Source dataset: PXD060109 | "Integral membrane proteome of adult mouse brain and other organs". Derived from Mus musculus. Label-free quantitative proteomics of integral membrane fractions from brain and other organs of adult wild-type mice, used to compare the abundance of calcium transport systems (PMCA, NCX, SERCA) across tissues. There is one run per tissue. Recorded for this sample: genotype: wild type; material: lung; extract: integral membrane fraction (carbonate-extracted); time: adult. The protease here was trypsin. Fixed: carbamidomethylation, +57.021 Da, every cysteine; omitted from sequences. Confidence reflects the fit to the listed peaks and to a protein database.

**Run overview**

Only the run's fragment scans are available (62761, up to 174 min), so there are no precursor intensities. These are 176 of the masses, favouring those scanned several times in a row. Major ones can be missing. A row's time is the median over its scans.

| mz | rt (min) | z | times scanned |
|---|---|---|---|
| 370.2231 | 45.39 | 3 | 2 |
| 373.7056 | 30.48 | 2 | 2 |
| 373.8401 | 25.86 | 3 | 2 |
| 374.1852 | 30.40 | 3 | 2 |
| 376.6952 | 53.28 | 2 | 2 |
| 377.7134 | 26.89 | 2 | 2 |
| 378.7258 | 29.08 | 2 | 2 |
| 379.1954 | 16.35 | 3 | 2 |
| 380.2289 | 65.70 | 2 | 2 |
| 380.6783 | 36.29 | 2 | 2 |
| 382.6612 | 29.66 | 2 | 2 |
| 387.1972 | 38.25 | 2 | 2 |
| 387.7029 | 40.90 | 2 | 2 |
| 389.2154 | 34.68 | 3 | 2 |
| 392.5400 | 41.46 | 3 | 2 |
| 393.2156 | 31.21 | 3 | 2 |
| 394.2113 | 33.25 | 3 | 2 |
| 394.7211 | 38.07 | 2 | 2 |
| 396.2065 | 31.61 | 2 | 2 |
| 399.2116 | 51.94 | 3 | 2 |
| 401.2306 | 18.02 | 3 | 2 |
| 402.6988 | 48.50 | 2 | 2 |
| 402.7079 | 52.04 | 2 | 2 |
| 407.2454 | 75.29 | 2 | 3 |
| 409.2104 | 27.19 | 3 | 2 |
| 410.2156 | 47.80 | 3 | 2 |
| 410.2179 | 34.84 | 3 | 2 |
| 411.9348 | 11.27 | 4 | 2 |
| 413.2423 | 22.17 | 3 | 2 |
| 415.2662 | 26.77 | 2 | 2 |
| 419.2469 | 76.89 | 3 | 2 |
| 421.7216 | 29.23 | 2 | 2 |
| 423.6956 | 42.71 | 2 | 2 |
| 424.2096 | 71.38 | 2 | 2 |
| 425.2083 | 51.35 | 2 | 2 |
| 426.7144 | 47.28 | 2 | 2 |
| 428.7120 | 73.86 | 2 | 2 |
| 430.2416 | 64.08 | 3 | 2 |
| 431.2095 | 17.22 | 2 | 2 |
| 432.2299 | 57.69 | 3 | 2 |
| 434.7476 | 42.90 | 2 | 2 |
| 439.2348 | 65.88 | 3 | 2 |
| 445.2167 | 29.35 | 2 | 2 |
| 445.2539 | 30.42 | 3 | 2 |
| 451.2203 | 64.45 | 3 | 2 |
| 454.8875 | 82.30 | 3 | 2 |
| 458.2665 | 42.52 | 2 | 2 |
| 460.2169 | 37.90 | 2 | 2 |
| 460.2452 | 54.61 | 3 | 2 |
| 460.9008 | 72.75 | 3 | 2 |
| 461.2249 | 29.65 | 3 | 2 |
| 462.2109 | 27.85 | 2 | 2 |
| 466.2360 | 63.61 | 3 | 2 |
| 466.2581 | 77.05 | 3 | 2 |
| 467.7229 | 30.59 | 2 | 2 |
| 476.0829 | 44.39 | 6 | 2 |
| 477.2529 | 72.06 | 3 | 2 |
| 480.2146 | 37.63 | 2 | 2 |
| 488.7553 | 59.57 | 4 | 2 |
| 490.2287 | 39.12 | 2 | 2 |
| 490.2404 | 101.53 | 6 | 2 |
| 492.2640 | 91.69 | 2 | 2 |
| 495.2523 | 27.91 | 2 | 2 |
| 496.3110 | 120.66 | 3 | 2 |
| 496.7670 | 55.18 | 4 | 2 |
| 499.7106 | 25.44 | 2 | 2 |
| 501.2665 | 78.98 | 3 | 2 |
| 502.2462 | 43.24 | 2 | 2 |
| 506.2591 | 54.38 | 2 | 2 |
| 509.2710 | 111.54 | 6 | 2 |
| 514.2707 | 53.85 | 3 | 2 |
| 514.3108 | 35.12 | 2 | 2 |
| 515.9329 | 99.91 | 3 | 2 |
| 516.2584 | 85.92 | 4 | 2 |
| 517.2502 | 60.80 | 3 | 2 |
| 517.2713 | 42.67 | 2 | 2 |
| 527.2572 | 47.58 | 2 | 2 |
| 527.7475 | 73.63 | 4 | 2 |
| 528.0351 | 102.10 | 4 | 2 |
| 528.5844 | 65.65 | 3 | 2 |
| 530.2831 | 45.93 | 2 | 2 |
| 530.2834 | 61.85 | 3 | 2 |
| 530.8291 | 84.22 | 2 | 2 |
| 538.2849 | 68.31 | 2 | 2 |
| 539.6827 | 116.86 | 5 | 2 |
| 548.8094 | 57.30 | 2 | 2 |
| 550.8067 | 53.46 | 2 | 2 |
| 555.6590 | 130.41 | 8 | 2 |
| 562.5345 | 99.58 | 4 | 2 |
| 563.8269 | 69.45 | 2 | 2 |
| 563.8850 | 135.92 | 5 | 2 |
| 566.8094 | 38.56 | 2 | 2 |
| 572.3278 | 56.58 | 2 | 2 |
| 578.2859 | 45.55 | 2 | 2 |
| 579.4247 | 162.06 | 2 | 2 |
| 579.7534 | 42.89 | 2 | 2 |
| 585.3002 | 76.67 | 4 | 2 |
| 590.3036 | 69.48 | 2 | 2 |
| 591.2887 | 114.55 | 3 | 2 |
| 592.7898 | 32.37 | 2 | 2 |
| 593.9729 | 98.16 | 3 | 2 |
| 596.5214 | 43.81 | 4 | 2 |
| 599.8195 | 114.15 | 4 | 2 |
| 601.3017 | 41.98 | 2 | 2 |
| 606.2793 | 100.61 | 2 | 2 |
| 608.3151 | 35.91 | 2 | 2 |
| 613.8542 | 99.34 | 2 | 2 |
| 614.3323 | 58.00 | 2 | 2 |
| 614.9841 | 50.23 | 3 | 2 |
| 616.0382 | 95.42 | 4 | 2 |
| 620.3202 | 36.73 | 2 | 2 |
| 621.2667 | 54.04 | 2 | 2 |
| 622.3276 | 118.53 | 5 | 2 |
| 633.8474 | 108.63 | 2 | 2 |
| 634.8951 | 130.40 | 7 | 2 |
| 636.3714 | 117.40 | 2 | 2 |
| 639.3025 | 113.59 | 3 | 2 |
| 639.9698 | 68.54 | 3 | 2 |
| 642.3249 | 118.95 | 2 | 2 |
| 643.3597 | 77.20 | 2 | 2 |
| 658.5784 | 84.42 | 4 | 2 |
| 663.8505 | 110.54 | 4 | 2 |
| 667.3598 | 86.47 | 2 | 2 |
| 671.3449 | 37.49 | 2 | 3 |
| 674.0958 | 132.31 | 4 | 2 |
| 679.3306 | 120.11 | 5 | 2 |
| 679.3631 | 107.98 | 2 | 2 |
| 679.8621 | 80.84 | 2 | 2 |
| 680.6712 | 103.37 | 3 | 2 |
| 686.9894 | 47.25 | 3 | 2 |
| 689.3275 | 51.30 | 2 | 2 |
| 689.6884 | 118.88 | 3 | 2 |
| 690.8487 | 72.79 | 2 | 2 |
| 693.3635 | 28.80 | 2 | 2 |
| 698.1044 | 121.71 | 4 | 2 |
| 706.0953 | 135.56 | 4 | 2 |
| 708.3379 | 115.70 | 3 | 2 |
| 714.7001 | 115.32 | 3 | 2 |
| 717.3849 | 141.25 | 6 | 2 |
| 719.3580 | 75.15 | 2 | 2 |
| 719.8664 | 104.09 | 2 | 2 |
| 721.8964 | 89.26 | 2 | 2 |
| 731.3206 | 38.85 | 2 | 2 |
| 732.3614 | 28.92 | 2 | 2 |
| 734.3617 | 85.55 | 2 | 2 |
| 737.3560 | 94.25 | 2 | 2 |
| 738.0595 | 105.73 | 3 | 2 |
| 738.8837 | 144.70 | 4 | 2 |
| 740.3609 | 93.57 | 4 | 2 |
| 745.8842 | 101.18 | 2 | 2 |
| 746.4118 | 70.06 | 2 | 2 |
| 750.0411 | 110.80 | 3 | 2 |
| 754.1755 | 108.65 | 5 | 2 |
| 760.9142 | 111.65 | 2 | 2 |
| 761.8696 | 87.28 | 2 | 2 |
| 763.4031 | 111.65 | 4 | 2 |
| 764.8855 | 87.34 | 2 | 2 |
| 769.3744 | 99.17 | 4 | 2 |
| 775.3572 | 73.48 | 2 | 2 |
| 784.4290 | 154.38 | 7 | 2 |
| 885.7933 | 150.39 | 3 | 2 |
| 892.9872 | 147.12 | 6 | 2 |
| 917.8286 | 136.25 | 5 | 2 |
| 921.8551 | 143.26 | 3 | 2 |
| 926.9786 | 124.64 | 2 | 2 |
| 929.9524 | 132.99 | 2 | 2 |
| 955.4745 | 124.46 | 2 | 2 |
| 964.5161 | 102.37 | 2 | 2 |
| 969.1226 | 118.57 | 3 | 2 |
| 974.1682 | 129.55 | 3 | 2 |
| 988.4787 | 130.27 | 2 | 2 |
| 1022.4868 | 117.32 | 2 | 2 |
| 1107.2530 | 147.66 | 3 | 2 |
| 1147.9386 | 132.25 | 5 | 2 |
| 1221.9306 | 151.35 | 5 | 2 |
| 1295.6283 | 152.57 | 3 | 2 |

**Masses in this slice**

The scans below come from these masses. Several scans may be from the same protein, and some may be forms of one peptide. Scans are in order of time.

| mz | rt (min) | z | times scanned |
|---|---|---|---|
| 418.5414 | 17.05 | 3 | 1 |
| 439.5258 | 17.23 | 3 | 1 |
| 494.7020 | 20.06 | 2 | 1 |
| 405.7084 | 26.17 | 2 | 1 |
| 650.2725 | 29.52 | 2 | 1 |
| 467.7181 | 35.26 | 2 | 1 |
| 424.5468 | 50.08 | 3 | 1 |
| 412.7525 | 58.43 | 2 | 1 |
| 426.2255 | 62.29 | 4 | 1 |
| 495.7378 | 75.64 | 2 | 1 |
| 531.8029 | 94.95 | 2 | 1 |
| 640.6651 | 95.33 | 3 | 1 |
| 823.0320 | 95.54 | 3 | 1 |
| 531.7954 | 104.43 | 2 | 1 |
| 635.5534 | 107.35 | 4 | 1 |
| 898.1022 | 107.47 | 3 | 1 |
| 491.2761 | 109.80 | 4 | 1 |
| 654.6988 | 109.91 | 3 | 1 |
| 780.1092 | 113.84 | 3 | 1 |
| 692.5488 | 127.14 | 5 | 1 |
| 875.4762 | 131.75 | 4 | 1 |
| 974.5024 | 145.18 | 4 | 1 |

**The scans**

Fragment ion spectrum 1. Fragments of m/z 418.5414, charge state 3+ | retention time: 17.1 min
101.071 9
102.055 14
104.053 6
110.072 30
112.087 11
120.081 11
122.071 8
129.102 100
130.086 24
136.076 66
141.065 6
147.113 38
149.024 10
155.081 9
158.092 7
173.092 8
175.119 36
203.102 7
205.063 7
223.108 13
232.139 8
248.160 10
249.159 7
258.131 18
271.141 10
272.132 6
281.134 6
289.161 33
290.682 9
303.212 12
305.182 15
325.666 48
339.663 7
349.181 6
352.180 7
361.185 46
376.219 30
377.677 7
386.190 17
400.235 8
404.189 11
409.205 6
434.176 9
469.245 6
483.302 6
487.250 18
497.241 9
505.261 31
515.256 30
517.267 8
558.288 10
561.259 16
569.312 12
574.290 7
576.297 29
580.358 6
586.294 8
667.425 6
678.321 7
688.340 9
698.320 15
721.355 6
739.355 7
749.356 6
Peak annotations:
immonium E	102.055
immonium R-17	112.087
y1-18	129.102
y1-17	130.086
immonium Y	136.076
y1	147.113
y2	248.160
b4^2+	258.131
y3	305.182
b5^2+	339.663
y4	376.219
y5-18	487.250
b4-18	497.241
y5	505.261
b4	515.256
y6-18	558.288
y6	576.297
b5	678.321
y7-18	721.355
y7	739.355
b6	749.356
Top hit: RKDDYAEAGTK
How sure: very high
Next best: none in contention
From: Leucine-rich repeat transmembrane protein FLRT3 (Flrt3, Q8BGT1)

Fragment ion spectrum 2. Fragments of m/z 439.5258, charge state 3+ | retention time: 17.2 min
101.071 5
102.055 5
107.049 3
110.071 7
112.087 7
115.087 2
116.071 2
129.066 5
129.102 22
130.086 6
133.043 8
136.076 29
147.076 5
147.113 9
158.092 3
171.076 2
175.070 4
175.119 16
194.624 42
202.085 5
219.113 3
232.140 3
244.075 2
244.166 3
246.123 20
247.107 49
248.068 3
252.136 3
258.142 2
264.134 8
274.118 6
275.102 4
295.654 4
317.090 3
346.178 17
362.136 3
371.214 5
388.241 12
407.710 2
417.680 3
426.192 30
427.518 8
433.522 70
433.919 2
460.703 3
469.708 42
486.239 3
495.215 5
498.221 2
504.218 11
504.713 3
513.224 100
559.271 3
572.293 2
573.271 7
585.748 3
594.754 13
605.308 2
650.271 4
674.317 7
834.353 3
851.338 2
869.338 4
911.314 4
Peak annotations:
a1	101.071
immonium R-17	112.087
immonium C(cam)	133.043
immonium Y	136.076
internal-SS-28	147.076
y1-17	158.092
internal-SS	175.070
y1	175.119
y3^2+	194.624
internal-SC	248.068
y4^2+	252.136
a2	264.134
b2-18	274.118
b2-17	275.102
y5^2+	295.654
y6^2+	346.178
b3-17	362.136
y3-17	371.214
y3	388.241
y7-17^2+	417.680
y7^2+	426.192
p-18^3+	433.522
y8-18^2+	460.703
y8^2+	469.708
y4-17	486.239
y9-18^2+	504.218
y9-17^2+	504.713
y9^2+	513.224
y5-18	572.293
y5-17	573.271
y10-18^2+	585.748
y10^2+	594.754
y6-17	674.317
y7-17	834.353
b8-18	911.314
Top hit: QYSSCTSDGRR
How sure: very high
Next best: none in contention
From: Matrix metalloproteinase-9 (Mmp9, P41245)

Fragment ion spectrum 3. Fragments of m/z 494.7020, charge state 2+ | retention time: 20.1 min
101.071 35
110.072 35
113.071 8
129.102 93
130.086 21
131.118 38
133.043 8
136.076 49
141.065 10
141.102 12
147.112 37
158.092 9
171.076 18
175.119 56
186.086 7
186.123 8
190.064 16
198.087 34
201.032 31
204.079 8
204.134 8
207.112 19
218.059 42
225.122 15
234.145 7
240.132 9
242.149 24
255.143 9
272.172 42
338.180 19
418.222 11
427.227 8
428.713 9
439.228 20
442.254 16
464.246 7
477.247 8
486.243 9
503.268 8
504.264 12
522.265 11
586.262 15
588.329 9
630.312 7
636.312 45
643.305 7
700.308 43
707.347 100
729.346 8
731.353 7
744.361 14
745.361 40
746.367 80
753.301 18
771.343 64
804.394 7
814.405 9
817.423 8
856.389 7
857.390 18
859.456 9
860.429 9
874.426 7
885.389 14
Peak annotations:
immonium C(cam)	133.043
immonium Y	136.076
y1-17	158.092
y1	175.119
a2	190.064
b2	218.059
y2	338.180
y3	439.228
y4-64	522.265
y4	586.262
y5-64	636.312
y5	700.308
y6-64	707.347
y6	771.343
Top hit: GCANM[Oxidation]TYR
How sure: very high
Next best: none in contention
From: Anoctamin-10 (Ano10, Q8BH79)

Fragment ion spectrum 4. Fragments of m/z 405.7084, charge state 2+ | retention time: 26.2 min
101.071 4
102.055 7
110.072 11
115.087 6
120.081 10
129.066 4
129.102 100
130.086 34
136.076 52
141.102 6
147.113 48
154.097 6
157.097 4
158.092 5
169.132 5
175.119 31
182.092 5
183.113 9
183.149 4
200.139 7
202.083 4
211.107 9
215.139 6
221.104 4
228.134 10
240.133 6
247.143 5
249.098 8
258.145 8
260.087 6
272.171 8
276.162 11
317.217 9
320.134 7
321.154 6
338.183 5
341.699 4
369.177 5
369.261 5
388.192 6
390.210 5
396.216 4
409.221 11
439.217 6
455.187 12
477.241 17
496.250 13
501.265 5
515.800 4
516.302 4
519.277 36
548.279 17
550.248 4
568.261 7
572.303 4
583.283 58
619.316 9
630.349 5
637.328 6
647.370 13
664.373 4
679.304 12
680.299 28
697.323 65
Peak annotations:
immonium Y	136.076
y1-17	158.092
y1	175.119
a2	200.139
b2-17	211.107
b2	228.134
y2-17	321.154
y2	338.183
y3	409.221
y4	496.250
y5	583.283
y6-17	680.299
y6	697.323
Top hit: INSSAYR
How sure: very high
Next best: none in contention
From: Ferroptosis suppressor protein 1 (Aifm2, Q8BUE4)
Looks chimeric with: EKEPIAASTNR [z=3] - b2 258.145, y3 390.210, y4 477.241, y5 548.279, y6 619.316

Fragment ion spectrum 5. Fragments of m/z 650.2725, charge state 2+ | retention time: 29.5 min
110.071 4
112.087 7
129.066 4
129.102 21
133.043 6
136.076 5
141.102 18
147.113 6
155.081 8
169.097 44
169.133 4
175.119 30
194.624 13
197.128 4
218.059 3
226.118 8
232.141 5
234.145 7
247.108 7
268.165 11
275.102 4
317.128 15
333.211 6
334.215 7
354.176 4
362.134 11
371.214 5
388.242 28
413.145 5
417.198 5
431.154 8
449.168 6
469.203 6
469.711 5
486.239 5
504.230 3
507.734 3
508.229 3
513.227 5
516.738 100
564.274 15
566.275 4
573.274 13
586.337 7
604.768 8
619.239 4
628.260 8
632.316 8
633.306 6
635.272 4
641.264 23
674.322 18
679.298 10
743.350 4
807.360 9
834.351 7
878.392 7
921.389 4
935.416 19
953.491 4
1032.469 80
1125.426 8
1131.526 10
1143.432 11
Compared with scan 2, the neutral mass is about 17.03 Da lighter. Recurring here: that scan's y1, y3, y8^2+ and y9^2+.
Peak annotations:
immonium R-17	112.087
immonium C(cam)	133.043
immonium Y	136.076
y1	175.119
a2	247.108
b2	275.102
b3	362.134
y3-17	371.214
y3	388.242
b4-18	431.154
b4	449.168
y8^2+	469.711
y4-17	486.239
y9^2+	513.227
y5-17	573.274
p-18^2+	641.264
y6-17	674.322
y7-17	834.351
y8-17	921.389
b10	1125.426
Top hit: [Gln->pyro-Glu]-QYSSCTSDGRR
How sure: very high
Next best: none in contention
From: Matrix metalloproteinase-9 (Mmp9, P41245)

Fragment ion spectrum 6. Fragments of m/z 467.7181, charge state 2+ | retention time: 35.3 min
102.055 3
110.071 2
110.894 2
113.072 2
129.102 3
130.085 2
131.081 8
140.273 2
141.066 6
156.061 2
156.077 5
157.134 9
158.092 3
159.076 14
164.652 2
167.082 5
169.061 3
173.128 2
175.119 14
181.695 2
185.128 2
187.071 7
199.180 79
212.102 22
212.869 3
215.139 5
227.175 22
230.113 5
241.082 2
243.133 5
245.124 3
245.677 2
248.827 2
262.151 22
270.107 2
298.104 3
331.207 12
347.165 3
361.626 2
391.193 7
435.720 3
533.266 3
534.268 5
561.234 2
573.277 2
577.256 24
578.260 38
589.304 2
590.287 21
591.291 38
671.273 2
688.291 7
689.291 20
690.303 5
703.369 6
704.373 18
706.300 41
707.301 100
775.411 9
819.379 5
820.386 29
Peak annotations: none made
Top hit: unidentified

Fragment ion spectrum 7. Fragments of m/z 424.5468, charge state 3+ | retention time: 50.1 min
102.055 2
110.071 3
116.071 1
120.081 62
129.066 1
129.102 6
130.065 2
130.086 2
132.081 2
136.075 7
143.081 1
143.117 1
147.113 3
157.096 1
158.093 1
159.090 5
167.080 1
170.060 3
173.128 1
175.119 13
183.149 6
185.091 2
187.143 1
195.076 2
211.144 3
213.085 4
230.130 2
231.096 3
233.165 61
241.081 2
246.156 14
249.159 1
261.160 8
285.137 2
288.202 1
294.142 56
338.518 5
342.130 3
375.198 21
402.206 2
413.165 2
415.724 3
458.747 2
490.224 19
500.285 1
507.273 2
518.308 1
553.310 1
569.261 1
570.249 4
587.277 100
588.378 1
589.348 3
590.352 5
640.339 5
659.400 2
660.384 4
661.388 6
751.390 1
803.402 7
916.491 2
Peak annotations:
a1	102.055
immonium Y	136.075
y1-17	158.093
y1	175.119
a2	231.096
b2-18	241.081
y8^3+	338.518
y6^2+	402.206
y7^2+	458.747
y8^2+	507.273
y4	553.310
y5	640.339
y6	803.402
y7	916.491
Top hit: EEPLYSSYKR
How sure: high
Next best: none in contention
From: Anoctamin-10 (Ano10, Q8BH79)

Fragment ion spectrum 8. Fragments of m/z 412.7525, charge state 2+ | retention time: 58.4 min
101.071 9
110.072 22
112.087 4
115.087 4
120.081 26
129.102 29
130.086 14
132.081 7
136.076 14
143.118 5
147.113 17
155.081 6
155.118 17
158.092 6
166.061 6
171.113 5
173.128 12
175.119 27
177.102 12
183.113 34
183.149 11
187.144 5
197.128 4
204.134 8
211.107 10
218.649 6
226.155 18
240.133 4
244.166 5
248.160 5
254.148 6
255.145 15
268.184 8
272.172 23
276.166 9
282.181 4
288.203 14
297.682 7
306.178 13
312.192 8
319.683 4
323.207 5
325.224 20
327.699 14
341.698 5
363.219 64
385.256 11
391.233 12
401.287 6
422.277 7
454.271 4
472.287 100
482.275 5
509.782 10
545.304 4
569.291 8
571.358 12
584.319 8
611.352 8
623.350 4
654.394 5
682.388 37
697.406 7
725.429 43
Peak annotations: none made
Top hit: no peptide assigned

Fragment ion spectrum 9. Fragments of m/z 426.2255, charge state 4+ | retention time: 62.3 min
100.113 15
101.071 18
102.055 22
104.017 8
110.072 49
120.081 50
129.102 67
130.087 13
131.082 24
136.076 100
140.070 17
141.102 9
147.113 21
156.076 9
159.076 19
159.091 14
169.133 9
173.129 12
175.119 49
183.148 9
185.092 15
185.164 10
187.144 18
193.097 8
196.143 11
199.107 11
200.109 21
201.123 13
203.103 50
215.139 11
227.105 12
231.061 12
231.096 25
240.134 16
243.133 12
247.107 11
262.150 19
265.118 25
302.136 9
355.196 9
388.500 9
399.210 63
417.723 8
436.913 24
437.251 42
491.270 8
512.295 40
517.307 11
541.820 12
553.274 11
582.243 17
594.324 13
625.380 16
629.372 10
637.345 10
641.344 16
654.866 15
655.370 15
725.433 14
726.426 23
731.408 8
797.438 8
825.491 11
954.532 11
Peak annotations:
immonium E	102.055
immonium H	110.072
immonium Y	136.076
internal-VT-28	173.129
y1	175.119
internal-TL-28	187.144
internal-PE-28	199.107
y3^2+	200.109
internal-VT	201.123
a2	203.103
internal-TL	215.139
internal-PE	227.105
b2	231.096
y2	262.150
internal-PEK	355.196
y3	399.210
y11^3+	436.913
y12^3+	491.270
y4	512.295
y9^2+	541.820
y5	625.380
y11^2+	654.866
y11^2+ M+1	655.370
y6	726.426
y7	825.491
y8	954.532
Top hit: TEYPEKEVTLIHSR
How sure: very high
Next best: none in contention
From: Ferroptosis suppressor protein 1 (Aifm2, Q8BUE4)

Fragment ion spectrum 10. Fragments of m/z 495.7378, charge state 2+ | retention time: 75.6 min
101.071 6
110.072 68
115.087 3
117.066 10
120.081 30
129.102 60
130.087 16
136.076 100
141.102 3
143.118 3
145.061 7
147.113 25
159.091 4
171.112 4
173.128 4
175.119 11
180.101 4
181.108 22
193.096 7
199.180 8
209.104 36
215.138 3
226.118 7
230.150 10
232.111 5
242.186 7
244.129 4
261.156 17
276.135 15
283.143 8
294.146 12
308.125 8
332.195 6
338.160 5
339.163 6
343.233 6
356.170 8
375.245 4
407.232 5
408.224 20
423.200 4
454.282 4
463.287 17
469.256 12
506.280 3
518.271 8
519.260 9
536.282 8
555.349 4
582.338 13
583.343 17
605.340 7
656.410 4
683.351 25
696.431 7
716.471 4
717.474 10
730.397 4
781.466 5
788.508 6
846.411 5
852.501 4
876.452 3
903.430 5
Peak annotations:
immonium Q	101.071
a2	117.066
immonium F	120.081
y1-18	129.102
y1-17	130.087
immonium Y	136.076
b2	145.061
y1	147.113
y2-17	244.129
y2	261.156
b3	308.125
y3	408.224
internal-FQF	423.200
y4-18	518.271
y4-17	519.260
y4	536.282
y5	683.351
y6	846.411
y7	903.430
Top hit: SGYFQFNK
How sure: very high
Next best: none in contention
From: Protein HEG homolog 1 (Heg1, E9Q7X6)
Looks chimeric with: HAFLILM[Oxidation]K [z=2] - b2 209.104, y2 294.146, b3 356.170, y3 407.232, b4 469.256, b5 582.338

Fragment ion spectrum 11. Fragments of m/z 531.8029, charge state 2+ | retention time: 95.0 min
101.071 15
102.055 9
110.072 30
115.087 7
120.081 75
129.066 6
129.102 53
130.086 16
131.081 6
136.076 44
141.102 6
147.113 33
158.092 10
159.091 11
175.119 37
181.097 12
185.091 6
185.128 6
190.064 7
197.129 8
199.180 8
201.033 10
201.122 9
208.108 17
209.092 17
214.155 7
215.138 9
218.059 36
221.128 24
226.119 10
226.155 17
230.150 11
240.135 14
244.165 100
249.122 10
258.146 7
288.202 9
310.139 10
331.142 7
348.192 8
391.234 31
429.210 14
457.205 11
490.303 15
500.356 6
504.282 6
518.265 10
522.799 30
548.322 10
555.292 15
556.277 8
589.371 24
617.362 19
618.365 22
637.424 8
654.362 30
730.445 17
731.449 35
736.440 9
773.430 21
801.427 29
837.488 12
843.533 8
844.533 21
Peak annotations:
a1	101.071
immonium F	120.081
y1-18	129.102
y1-17	130.086
y1	147.113
b2-18	208.108
b2-17	209.092
internal-TF-28	221.128
b2	226.119
y2-18	226.155
y2	244.165
internal-TF	249.122
b3-17	310.139
internal-TFV	348.192
y3	391.234
b4-17	457.205
y4	490.303
p-18^2+	522.799
b5-18	555.292
b5-17	556.277
y5	589.371
b6-18	654.362
y6	736.440
b7-18	801.427
y7	837.488
Top hit: QPTFVVFPK
How sure: very high
Next best: none in contention
From: Matrix metalloproteinase-9 (Mmp9, P41245)
Looks chimeric with: GCILTLVER [z=2] - y1 175.119, b2 218.059, b3 331.142, y5 617.362, y6 730.445, y7 843.533

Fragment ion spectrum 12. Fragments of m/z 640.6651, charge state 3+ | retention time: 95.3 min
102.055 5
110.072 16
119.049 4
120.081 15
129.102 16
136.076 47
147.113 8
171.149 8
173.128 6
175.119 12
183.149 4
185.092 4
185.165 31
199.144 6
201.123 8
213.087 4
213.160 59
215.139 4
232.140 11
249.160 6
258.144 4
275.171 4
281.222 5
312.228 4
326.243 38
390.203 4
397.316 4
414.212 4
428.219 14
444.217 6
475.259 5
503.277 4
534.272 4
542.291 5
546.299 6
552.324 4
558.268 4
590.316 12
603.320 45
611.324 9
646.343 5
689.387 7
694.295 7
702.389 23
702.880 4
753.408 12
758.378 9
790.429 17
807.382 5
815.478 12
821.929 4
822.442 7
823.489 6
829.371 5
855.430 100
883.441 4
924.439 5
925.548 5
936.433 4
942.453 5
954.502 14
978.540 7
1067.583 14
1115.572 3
Peak annotations:
a1	102.055
immonium Y	136.076
y1	175.119
b2-18	213.087
y4	475.259
y5	546.299
y6	603.320
y7	702.389
y8	815.478
b7	829.371
b8-18	924.439
b8	942.453
y9	978.540
Top hit: ETLENQNLYLVGASNVR
How sure: very high
Next best: none in contention
From: Anoctamin-10 (Ano10, Q8BH79)
Looks chimeric with: IVIVPSLNPDGR [z=2] - b2 213.160, y2 232.140, b3 326.243, y4 444.217, y7 758.378, y8 855.430, y9 954.502, y10 1067.583

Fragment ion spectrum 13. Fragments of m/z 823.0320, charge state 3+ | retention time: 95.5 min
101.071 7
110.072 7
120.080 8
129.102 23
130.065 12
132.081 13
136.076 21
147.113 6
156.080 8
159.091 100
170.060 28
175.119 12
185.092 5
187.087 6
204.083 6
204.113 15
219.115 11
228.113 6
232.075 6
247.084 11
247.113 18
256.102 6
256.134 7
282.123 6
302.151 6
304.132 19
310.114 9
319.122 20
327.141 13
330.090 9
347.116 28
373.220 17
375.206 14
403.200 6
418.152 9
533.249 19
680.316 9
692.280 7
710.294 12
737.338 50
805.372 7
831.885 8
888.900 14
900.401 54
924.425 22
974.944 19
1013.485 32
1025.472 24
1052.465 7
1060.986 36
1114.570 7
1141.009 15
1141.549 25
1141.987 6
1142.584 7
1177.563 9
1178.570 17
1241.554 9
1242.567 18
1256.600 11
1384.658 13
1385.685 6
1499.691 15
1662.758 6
Peak annotations:
immonium Q	101.071
immonium F	120.080
immonium Y	136.076
immonium W	159.091
y1	175.119
internal-CA	232.075
a2	319.122
b2	347.116
y3	373.220
b3	418.152
y4	533.249
y5	680.316
y6	737.338
y13^2+	831.885
y14^2+	888.900
y7	900.401
y15^2+	924.425
y16^2+	974.944
y8	1013.485
y17^2+	1025.472
y18-17^2+	1052.465
y18^2+	1060.986
y19^2+	1141.009
y10	1256.600
y11	1384.658
y12	1499.691
y13	1662.758
Top hit: WCATTANYDQDKLYGFCPTR
How sure: very high
Next best: none in contention
From: Matrix metalloproteinase-9 (Mmp9, P41245)

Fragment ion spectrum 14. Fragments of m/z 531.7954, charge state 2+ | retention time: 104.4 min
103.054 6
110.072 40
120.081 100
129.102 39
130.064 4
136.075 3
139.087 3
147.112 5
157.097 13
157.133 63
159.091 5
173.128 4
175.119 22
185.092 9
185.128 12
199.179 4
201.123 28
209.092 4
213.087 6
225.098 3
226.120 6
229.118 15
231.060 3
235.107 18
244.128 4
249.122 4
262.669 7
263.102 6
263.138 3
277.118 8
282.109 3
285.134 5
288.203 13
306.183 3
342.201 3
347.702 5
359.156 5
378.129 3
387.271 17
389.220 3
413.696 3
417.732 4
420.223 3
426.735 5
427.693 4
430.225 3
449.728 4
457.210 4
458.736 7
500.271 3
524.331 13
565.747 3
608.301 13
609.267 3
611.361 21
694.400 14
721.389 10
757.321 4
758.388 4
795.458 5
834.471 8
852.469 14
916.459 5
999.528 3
Peak annotations:
y1-18	129.102
y1	147.112
immonium W	159.091
a2	201.123
b2	229.118
b3	342.201
y3	420.223
y5	608.301
y6	721.389
y7	834.471
Top hit: DLLISTSWK
How sure: high
Next best: none in contention
From: Ferroptosis suppressor protein 1 (Aifm2, Q8BUE4)
Looks chimeric with: AISPDKDNFHFEVKDDFDFGTM[Oxidation]SHVIR [z=6] - y1 175.119, b2 185.128, y2 288.203, y3 387.271, y4 524.331, y5 611.361, y8 916.459

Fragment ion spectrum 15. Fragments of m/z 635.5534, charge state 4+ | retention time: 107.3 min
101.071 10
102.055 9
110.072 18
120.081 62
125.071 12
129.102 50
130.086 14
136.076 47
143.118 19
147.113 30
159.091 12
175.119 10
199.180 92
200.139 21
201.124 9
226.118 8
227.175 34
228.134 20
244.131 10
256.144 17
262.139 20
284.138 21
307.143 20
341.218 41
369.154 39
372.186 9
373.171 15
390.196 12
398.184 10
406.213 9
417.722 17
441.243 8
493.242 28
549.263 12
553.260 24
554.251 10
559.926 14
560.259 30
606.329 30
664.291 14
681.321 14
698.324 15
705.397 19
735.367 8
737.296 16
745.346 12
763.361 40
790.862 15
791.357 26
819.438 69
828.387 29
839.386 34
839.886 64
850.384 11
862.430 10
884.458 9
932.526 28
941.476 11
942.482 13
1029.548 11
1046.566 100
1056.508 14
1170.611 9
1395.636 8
Peak annotations:
immonium Q	101.071
immonium E	102.055
immonium H	110.072
immonium F	120.081
y1-18	129.102
y1-17	130.086
immonium Y	136.076
y1	147.113
immonium W	159.091
y2-18	244.131
y2	262.139
y3-18	372.186
y3-17	373.171
y3	390.196
internal-PWN	398.184
y4	553.260
y13^3+	559.926
y5-17	664.291
y5	681.321
a7	735.367
internal-PWNSHD	737.296
b7-18	745.346
b7	763.361
y12^2+	790.862
b14-17^2+	791.357
y6	828.387
y13^2+	839.386
y13^2+ M+1	839.886
b8	862.430
y7	941.476
y8	1056.508
Top hit: VDKEFSGVPWNSHDIFQYQDK
How sure: very high
Next best: none in contention
From: Matrix metalloproteinase-9 (Mmp9, P41245)

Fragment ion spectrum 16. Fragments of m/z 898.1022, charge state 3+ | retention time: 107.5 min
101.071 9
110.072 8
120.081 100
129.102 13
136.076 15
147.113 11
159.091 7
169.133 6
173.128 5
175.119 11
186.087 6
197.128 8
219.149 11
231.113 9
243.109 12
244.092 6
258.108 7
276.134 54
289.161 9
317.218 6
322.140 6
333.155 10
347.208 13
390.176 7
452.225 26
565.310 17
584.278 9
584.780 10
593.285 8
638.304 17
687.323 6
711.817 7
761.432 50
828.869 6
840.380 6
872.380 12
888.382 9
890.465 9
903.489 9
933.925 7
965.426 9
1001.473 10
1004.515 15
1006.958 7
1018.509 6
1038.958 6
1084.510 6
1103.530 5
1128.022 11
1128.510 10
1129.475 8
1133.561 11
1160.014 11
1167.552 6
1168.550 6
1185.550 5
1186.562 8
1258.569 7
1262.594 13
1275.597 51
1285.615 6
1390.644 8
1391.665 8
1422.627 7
Peak annotations:
immonium Q	101.071
immonium H	110.072
immonium F	120.081
immonium Y	136.076
internal-PV-28	169.133
y1	175.119
internal-PV	197.128
internal-EN	244.092
internal-QE	258.108
y2	289.161
y3	452.225
y4	565.310
b10-18^2+	593.285
y11-17^2+	687.323
y6	761.432
b7	888.382
y7	890.465
b8	1001.473
y8	1004.515
b9-18	1084.510
y9	1133.561
b10-18	1185.550
b10-18 M+1	1186.562
y10	1262.594
y11	1390.644
Top hit: IFHDLDM[Oxidation]LTTVQEENEPVIYNR
How sure: very high
Next best: none in contention
From: Serine beta-lactamase-like protein LACTB, mitochondrial (Lactb, Q9EP89)
Looks chimeric with: AGFVGGQFWSAYM[Oxidation]PCDTQNKDAVK [z=3] - y1 147.113, b3 276.134, y3 317.218, y8 903.489, y9 1018.509, y11 1275.597, y12 1422.627

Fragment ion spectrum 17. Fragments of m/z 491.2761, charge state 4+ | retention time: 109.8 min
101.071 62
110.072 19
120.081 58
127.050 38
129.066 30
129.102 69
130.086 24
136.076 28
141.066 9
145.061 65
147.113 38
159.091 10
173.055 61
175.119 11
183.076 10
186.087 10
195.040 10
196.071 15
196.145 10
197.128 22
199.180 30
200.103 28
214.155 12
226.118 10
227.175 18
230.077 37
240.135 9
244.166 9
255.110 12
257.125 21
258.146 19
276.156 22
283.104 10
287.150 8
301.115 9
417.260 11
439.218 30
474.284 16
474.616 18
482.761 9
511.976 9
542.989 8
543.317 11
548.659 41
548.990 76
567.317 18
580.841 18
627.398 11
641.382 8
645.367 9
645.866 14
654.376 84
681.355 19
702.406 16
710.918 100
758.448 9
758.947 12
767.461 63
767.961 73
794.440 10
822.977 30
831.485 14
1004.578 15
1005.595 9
Peak annotations:
immonium Q	101.071
immonium F	120.081
internal-GA	129.066
y1-18	129.102
y1-17	130.086
immonium Y	136.076
a2	145.061
y1	147.113
b2	173.055
internal-GGA	186.087
internal-LL-28	199.180
internal-AQ	200.103
internal-LL	227.175
b3	230.077
internal-GAQ	257.125
y2-18	258.146
y2	276.156
b4-18	283.104
b4	301.115
internal-LFR	417.260
y3	439.218
y11^3+	474.284
y11^3+ M+1	474.616
y12^3+	511.976
y4	567.317
y9^2+	580.841
y10-18^2+	645.367
y10-17^2+	645.866
y10^2+	654.376
y5	681.355
y11-17^2+	702.406
y11^2+	710.918
y12-18^2+	758.448
y12-17^2+	758.947
y12^2+	767.461
y12^2+ M+1	767.961
y6	794.440
y13-17^2+	822.977
y13^2+	831.485
y8	1004.578
Top hit: DGGAQLLFRPLLNKYEK
How sure: very high
Next best: none in contention
From: Anoctamin-10 (Ano10, Q8BH79)

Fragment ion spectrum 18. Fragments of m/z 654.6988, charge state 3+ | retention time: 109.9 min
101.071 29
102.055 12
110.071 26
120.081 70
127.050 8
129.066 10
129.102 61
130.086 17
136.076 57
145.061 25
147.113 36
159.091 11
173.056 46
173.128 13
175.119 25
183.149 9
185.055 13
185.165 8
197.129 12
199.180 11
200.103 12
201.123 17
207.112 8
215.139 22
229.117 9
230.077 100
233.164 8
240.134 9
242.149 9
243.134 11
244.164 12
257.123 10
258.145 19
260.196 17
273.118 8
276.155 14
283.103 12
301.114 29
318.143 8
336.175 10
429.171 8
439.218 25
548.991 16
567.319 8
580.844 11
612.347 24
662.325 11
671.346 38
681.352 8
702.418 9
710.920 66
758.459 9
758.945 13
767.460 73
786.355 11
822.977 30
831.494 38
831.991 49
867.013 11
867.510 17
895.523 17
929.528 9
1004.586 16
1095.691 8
The same neutral mass as scan 17, in a different charge state and at about the same time. Recurring here: that scan's y3, y4, y5, y8, y9^2+, y11^2+, y12^2+ and y13^2+.
Peak annotations:
immonium Q	101.071
immonium E	102.055
immonium F	120.081
internal-GA	129.066
y1-18	129.102
y1-17	130.086
immonium Y	136.076
a2	145.061
y1	147.113
b2	173.056
internal-AQ	200.103
b3	230.077
internal-QL	242.149
internal-GAQ	257.123
y2-18	258.145
a4	273.118
y2	276.155
b4-18	283.103
b4	301.114
b5	429.171
y3	439.218
y4	567.319
y9^2+	580.844
y5	681.352
y11^2+	710.920
y12-18^2+	758.459
y12-17^2+	758.945
y12^2+	767.460
y13-17^2+	822.977
y13^2+	831.494
y13^2+ M+1	831.991
y14^2+	867.013
y14^2+ M+1	867.510
y15^2+	895.523
y8	1004.586
Top hit: DGGAQLLFRPLLNKYEK
How sure: very high
Next best: none in contention
From: Anoctamin-10 (Ano10, Q8BH79)

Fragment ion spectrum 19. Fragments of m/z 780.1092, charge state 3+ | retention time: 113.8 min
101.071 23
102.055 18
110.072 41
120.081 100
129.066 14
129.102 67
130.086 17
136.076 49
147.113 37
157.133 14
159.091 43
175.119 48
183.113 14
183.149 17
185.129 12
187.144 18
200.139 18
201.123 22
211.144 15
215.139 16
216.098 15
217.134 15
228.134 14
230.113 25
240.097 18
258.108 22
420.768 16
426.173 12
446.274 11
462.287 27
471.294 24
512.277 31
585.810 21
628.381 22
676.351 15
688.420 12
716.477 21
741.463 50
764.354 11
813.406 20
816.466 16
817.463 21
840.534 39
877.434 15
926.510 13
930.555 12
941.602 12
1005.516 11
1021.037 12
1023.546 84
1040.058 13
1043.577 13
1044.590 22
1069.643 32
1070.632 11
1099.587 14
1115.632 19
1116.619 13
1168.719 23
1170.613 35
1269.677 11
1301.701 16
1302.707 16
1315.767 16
Peak annotations:
immonium Q	101.071
immonium E	102.055
immonium H	110.072
immonium F	120.081
y1-18	129.102
y1-17	130.086
y1	147.113
internal-AL-28	157.133
internal-VT-18	183.113
internal-PL-28	183.149
internal-AL	185.129
internal-LT-28	187.144
internal-QV-28	200.139
internal-VT	201.123
internal-PL	211.144
internal-LT	215.139
internal-QV	228.134
internal-TQ	230.113
b8^2+	420.768
b9-18^2+	462.287
b9^2+	471.294
y9^2+	512.277
y10^2+	585.810
b6	628.381
y6	676.351
b7	741.463
y7	813.406
b8	840.534
y8	926.510
y9-18	1005.516
y9	1023.546
b19^2+	1040.058
b10	1069.643
b11	1168.719
y10	1170.613
y11	1269.677
b12	1315.767
Top hit: RLLTSGIVTQVFPLHDTEALK
How sure: very high
Next best: none in contention
From: Anoctamin-10 (Ano10, Q8BH79)

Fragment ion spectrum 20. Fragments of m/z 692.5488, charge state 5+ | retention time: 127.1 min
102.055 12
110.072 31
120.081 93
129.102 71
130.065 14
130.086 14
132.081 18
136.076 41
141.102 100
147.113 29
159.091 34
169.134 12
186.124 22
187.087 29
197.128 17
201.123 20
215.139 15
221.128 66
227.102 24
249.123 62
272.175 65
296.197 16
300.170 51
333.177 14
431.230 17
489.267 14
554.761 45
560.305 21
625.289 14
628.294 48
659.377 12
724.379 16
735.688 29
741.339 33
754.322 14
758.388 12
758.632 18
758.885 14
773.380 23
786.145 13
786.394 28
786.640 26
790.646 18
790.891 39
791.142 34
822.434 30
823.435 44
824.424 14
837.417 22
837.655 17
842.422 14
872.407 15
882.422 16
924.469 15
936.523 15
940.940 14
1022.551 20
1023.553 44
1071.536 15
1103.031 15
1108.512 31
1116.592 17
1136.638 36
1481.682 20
Peak annotations:
immonium E	102.055
immonium H	110.072
immonium F	120.081
y1-18	129.102
y1-17	130.086
immonium Y	136.076
y1	147.113
immonium W	159.091
internal-PV-28	169.134
internal-GK	186.124
internal-PV	197.128
internal-PE	227.102
a2	272.175
b2	300.170
y3	333.177
y9^2+	554.761
y5	625.289
y10^2+	628.294
internal-PVQHYV	724.379
y18^3+	735.688
y12^2+	741.339
y6	754.322
y19^3+	773.380
y14^2+	872.407
y7	882.422
y15^2+	940.940
y18^2+	1103.031
y9	1108.512
y12	1481.682
Top hit: LWEAGKLDLDLPVQHYVPEFPEKEYEGEK
How sure: very high
Next best: none in contention
From: Serine beta-lactamase-like protein LACTB, mitochondrial (Lactb, Q9EP89)

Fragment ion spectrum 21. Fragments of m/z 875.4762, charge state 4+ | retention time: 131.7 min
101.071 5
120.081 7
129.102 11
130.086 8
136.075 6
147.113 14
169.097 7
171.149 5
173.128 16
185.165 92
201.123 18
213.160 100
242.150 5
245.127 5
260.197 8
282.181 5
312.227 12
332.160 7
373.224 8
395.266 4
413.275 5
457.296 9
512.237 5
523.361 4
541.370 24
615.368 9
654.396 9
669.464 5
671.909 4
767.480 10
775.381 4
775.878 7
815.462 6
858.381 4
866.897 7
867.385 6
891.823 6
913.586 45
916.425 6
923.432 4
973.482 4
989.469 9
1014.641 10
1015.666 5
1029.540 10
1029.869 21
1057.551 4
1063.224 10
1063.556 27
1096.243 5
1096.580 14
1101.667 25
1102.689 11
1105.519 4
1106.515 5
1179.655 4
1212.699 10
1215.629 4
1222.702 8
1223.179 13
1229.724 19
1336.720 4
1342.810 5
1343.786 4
Peak annotations:
immonium Q	101.071
immonium F	120.081
y1-18	129.102
y1-17	130.086
y1	147.113
internal-PA	169.097
internal-VT-28	173.128
a2	185.165
internal-VT	201.123
b2	213.160
internal-IQ	242.150
internal-PF	245.127
y2	260.197
internal-PLA	282.181
b3	312.227
internal-PFK	373.224
b4-18	395.266
b4	413.275
y8^2+	457.296
internal-PADLD	512.237
y5	541.370
y11^2+	615.368
internal-PFKPLA	654.396
y6	669.464
y12^2+	671.909
y22^3+	815.462
y8	913.586
y9	1014.641
y28^3+	1029.540
y28^3+ M+1	1029.869
y29^3+	1063.224
y29^3+ M+1	1063.556
y30^3+	1096.243
y30^3+ M+1	1096.580
y10	1101.667
y11-17	1212.699
y11	1229.724
y12	1342.810
Top hit: IVVTGNNEDISFSRPADLDLIQSTPFKPLALK
How sure: high
Next best: none in contention
From: Mitochondrial fission factor (Mff, Q6PCP5)

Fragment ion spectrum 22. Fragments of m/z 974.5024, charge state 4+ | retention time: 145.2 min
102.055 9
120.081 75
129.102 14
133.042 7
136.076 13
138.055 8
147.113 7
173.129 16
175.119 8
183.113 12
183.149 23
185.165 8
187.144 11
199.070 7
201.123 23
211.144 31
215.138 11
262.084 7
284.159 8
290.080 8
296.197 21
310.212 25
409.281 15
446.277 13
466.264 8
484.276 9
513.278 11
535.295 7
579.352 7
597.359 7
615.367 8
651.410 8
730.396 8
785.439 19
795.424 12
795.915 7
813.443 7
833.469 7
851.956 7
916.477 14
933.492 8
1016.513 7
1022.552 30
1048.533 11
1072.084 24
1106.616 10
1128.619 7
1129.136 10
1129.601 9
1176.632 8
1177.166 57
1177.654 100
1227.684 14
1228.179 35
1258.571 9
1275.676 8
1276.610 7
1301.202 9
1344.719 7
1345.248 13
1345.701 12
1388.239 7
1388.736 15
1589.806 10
Peak annotations:
immonium E	102.055
immonium F	120.081
y1-18	129.102
immonium C(cam)	133.042
y1	147.113
a2	173.129
b2-18	183.113
internal-PL-28	183.149
internal-TL-28	187.144
b2	201.123
internal-PL	211.144
internal-TL	215.138
internal-TC	262.084
internal-CE	290.080
b3-18	296.197
internal-PLV	310.212
internal-PLVV	409.281
y3	446.277
b5-18	484.276
b6-18	597.359
b6	615.367
internal-PLVVIE	651.410
b7	730.396
y13^2+	795.424
b8-18	813.443
y14^2+	851.956
y15^2+	916.477
y7	933.492
y17^2+	1022.552
y8	1048.533
y18^2+	1072.084
y19^2+	1128.619
y9	1176.632
y20^2+	1177.166
y21^2+	1227.684
y21^2+ M+1	1228.179
y10	1275.676
y22^2+	1301.202
y23^2+	1344.719
y24^2+	1388.239
y24^2+ M+1	1388.736
y13	1589.806
Top hit: VTLSTLDTCESSFTPLVVIELAQDVKDETKEWLK
How sure: very high
Next best: none in contention
From: Anoctamin-10 (Ano10, Q8BH79)

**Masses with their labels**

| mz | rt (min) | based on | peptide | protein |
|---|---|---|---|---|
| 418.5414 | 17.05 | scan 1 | RKDDYAEAGTK | Flrt3 |
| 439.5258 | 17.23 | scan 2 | QYSSCTSDGRR | Mmp9 |
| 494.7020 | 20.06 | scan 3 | GCANM[Oxidation]TYR | Ano10 |
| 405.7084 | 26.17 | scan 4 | INSSAYR | Aifm2 |
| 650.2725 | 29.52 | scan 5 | [Gln->pyro-Glu]-QYSSCTSDGRR | Mmp9 |
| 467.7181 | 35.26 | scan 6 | unknown | - |
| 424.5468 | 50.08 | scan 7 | EEPLYSSYKR | Ano10 |
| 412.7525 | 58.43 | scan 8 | unknown | - |
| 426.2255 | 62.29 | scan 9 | TEYPEKEVTLIHSR | Aifm2 |
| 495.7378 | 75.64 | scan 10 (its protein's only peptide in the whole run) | SGYFQFNK | Heg1 (rests on one peptide) |
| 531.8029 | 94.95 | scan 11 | QPTFVVFPK | Mmp9 |
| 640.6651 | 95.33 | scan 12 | ETLENQNLYLVGASNVR | Ano10 |
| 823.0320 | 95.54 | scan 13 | WCATTANYDQDKLYGFCPTR | Mmp9 |
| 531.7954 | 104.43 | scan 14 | DLLISTSWK | Aifm2 |
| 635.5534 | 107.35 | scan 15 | VDKEFSGVPWNSHDIFQYQDK | Mmp9 |
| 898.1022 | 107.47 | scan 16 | IFHDLDM[Oxidation]LTTVQEENEPVIYNR | Lactb |
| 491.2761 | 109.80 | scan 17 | DGGAQLLFRPLLNKYEK | Ano10 |
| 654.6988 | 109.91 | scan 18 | DGGAQLLFRPLLNKYEK | Ano10 |
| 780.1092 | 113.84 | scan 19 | RLLTSGIVTQVFPLHDTEALK | Ano10 |
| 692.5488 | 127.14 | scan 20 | LWEAGKLDLDLPVQHYVPEFPEKEYEGEK | Lactb |
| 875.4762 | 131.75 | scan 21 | IVVTGNNEDISFSRPADLDLIQSTPFKPLALK | Mff |
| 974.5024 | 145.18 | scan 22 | VTLSTLDTCESSFTPLVVIELAQDVKDETKEWLK | Ano10 |

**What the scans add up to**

- Scans 2, 5, 11, 13 and 15: 4 peptides of Matrix metalloproteinase-9 (Mmp9, P41245). These scans cover residues 25-33, 313-332, 357-367 and 668-688 of its 730 residues.
- Scans 3, 7, 12, 17, 18, 19 and 22: 6 peptides of Anoctamin-10 (Ano10, Q8BH79). These scans cover residues 3-36, 45-78, 160-180, 264-271 and 301-310 of its 659 residues.
- Scans 4, 9 and 14: 3 peptides of Ferroptosis suppressor protein 1 (Aifm2, Q8BUE4). These scans cover residues 163-176, 247-253 and 358-366 of its 373 residues.
- Scans 16 and 20: 2 peptides of Serine beta-lactamase-like protein LACTB, mitochondrial (Lactb, Q9EP89). These scans cover residues 175-203 and 354-375 of its 551 residues.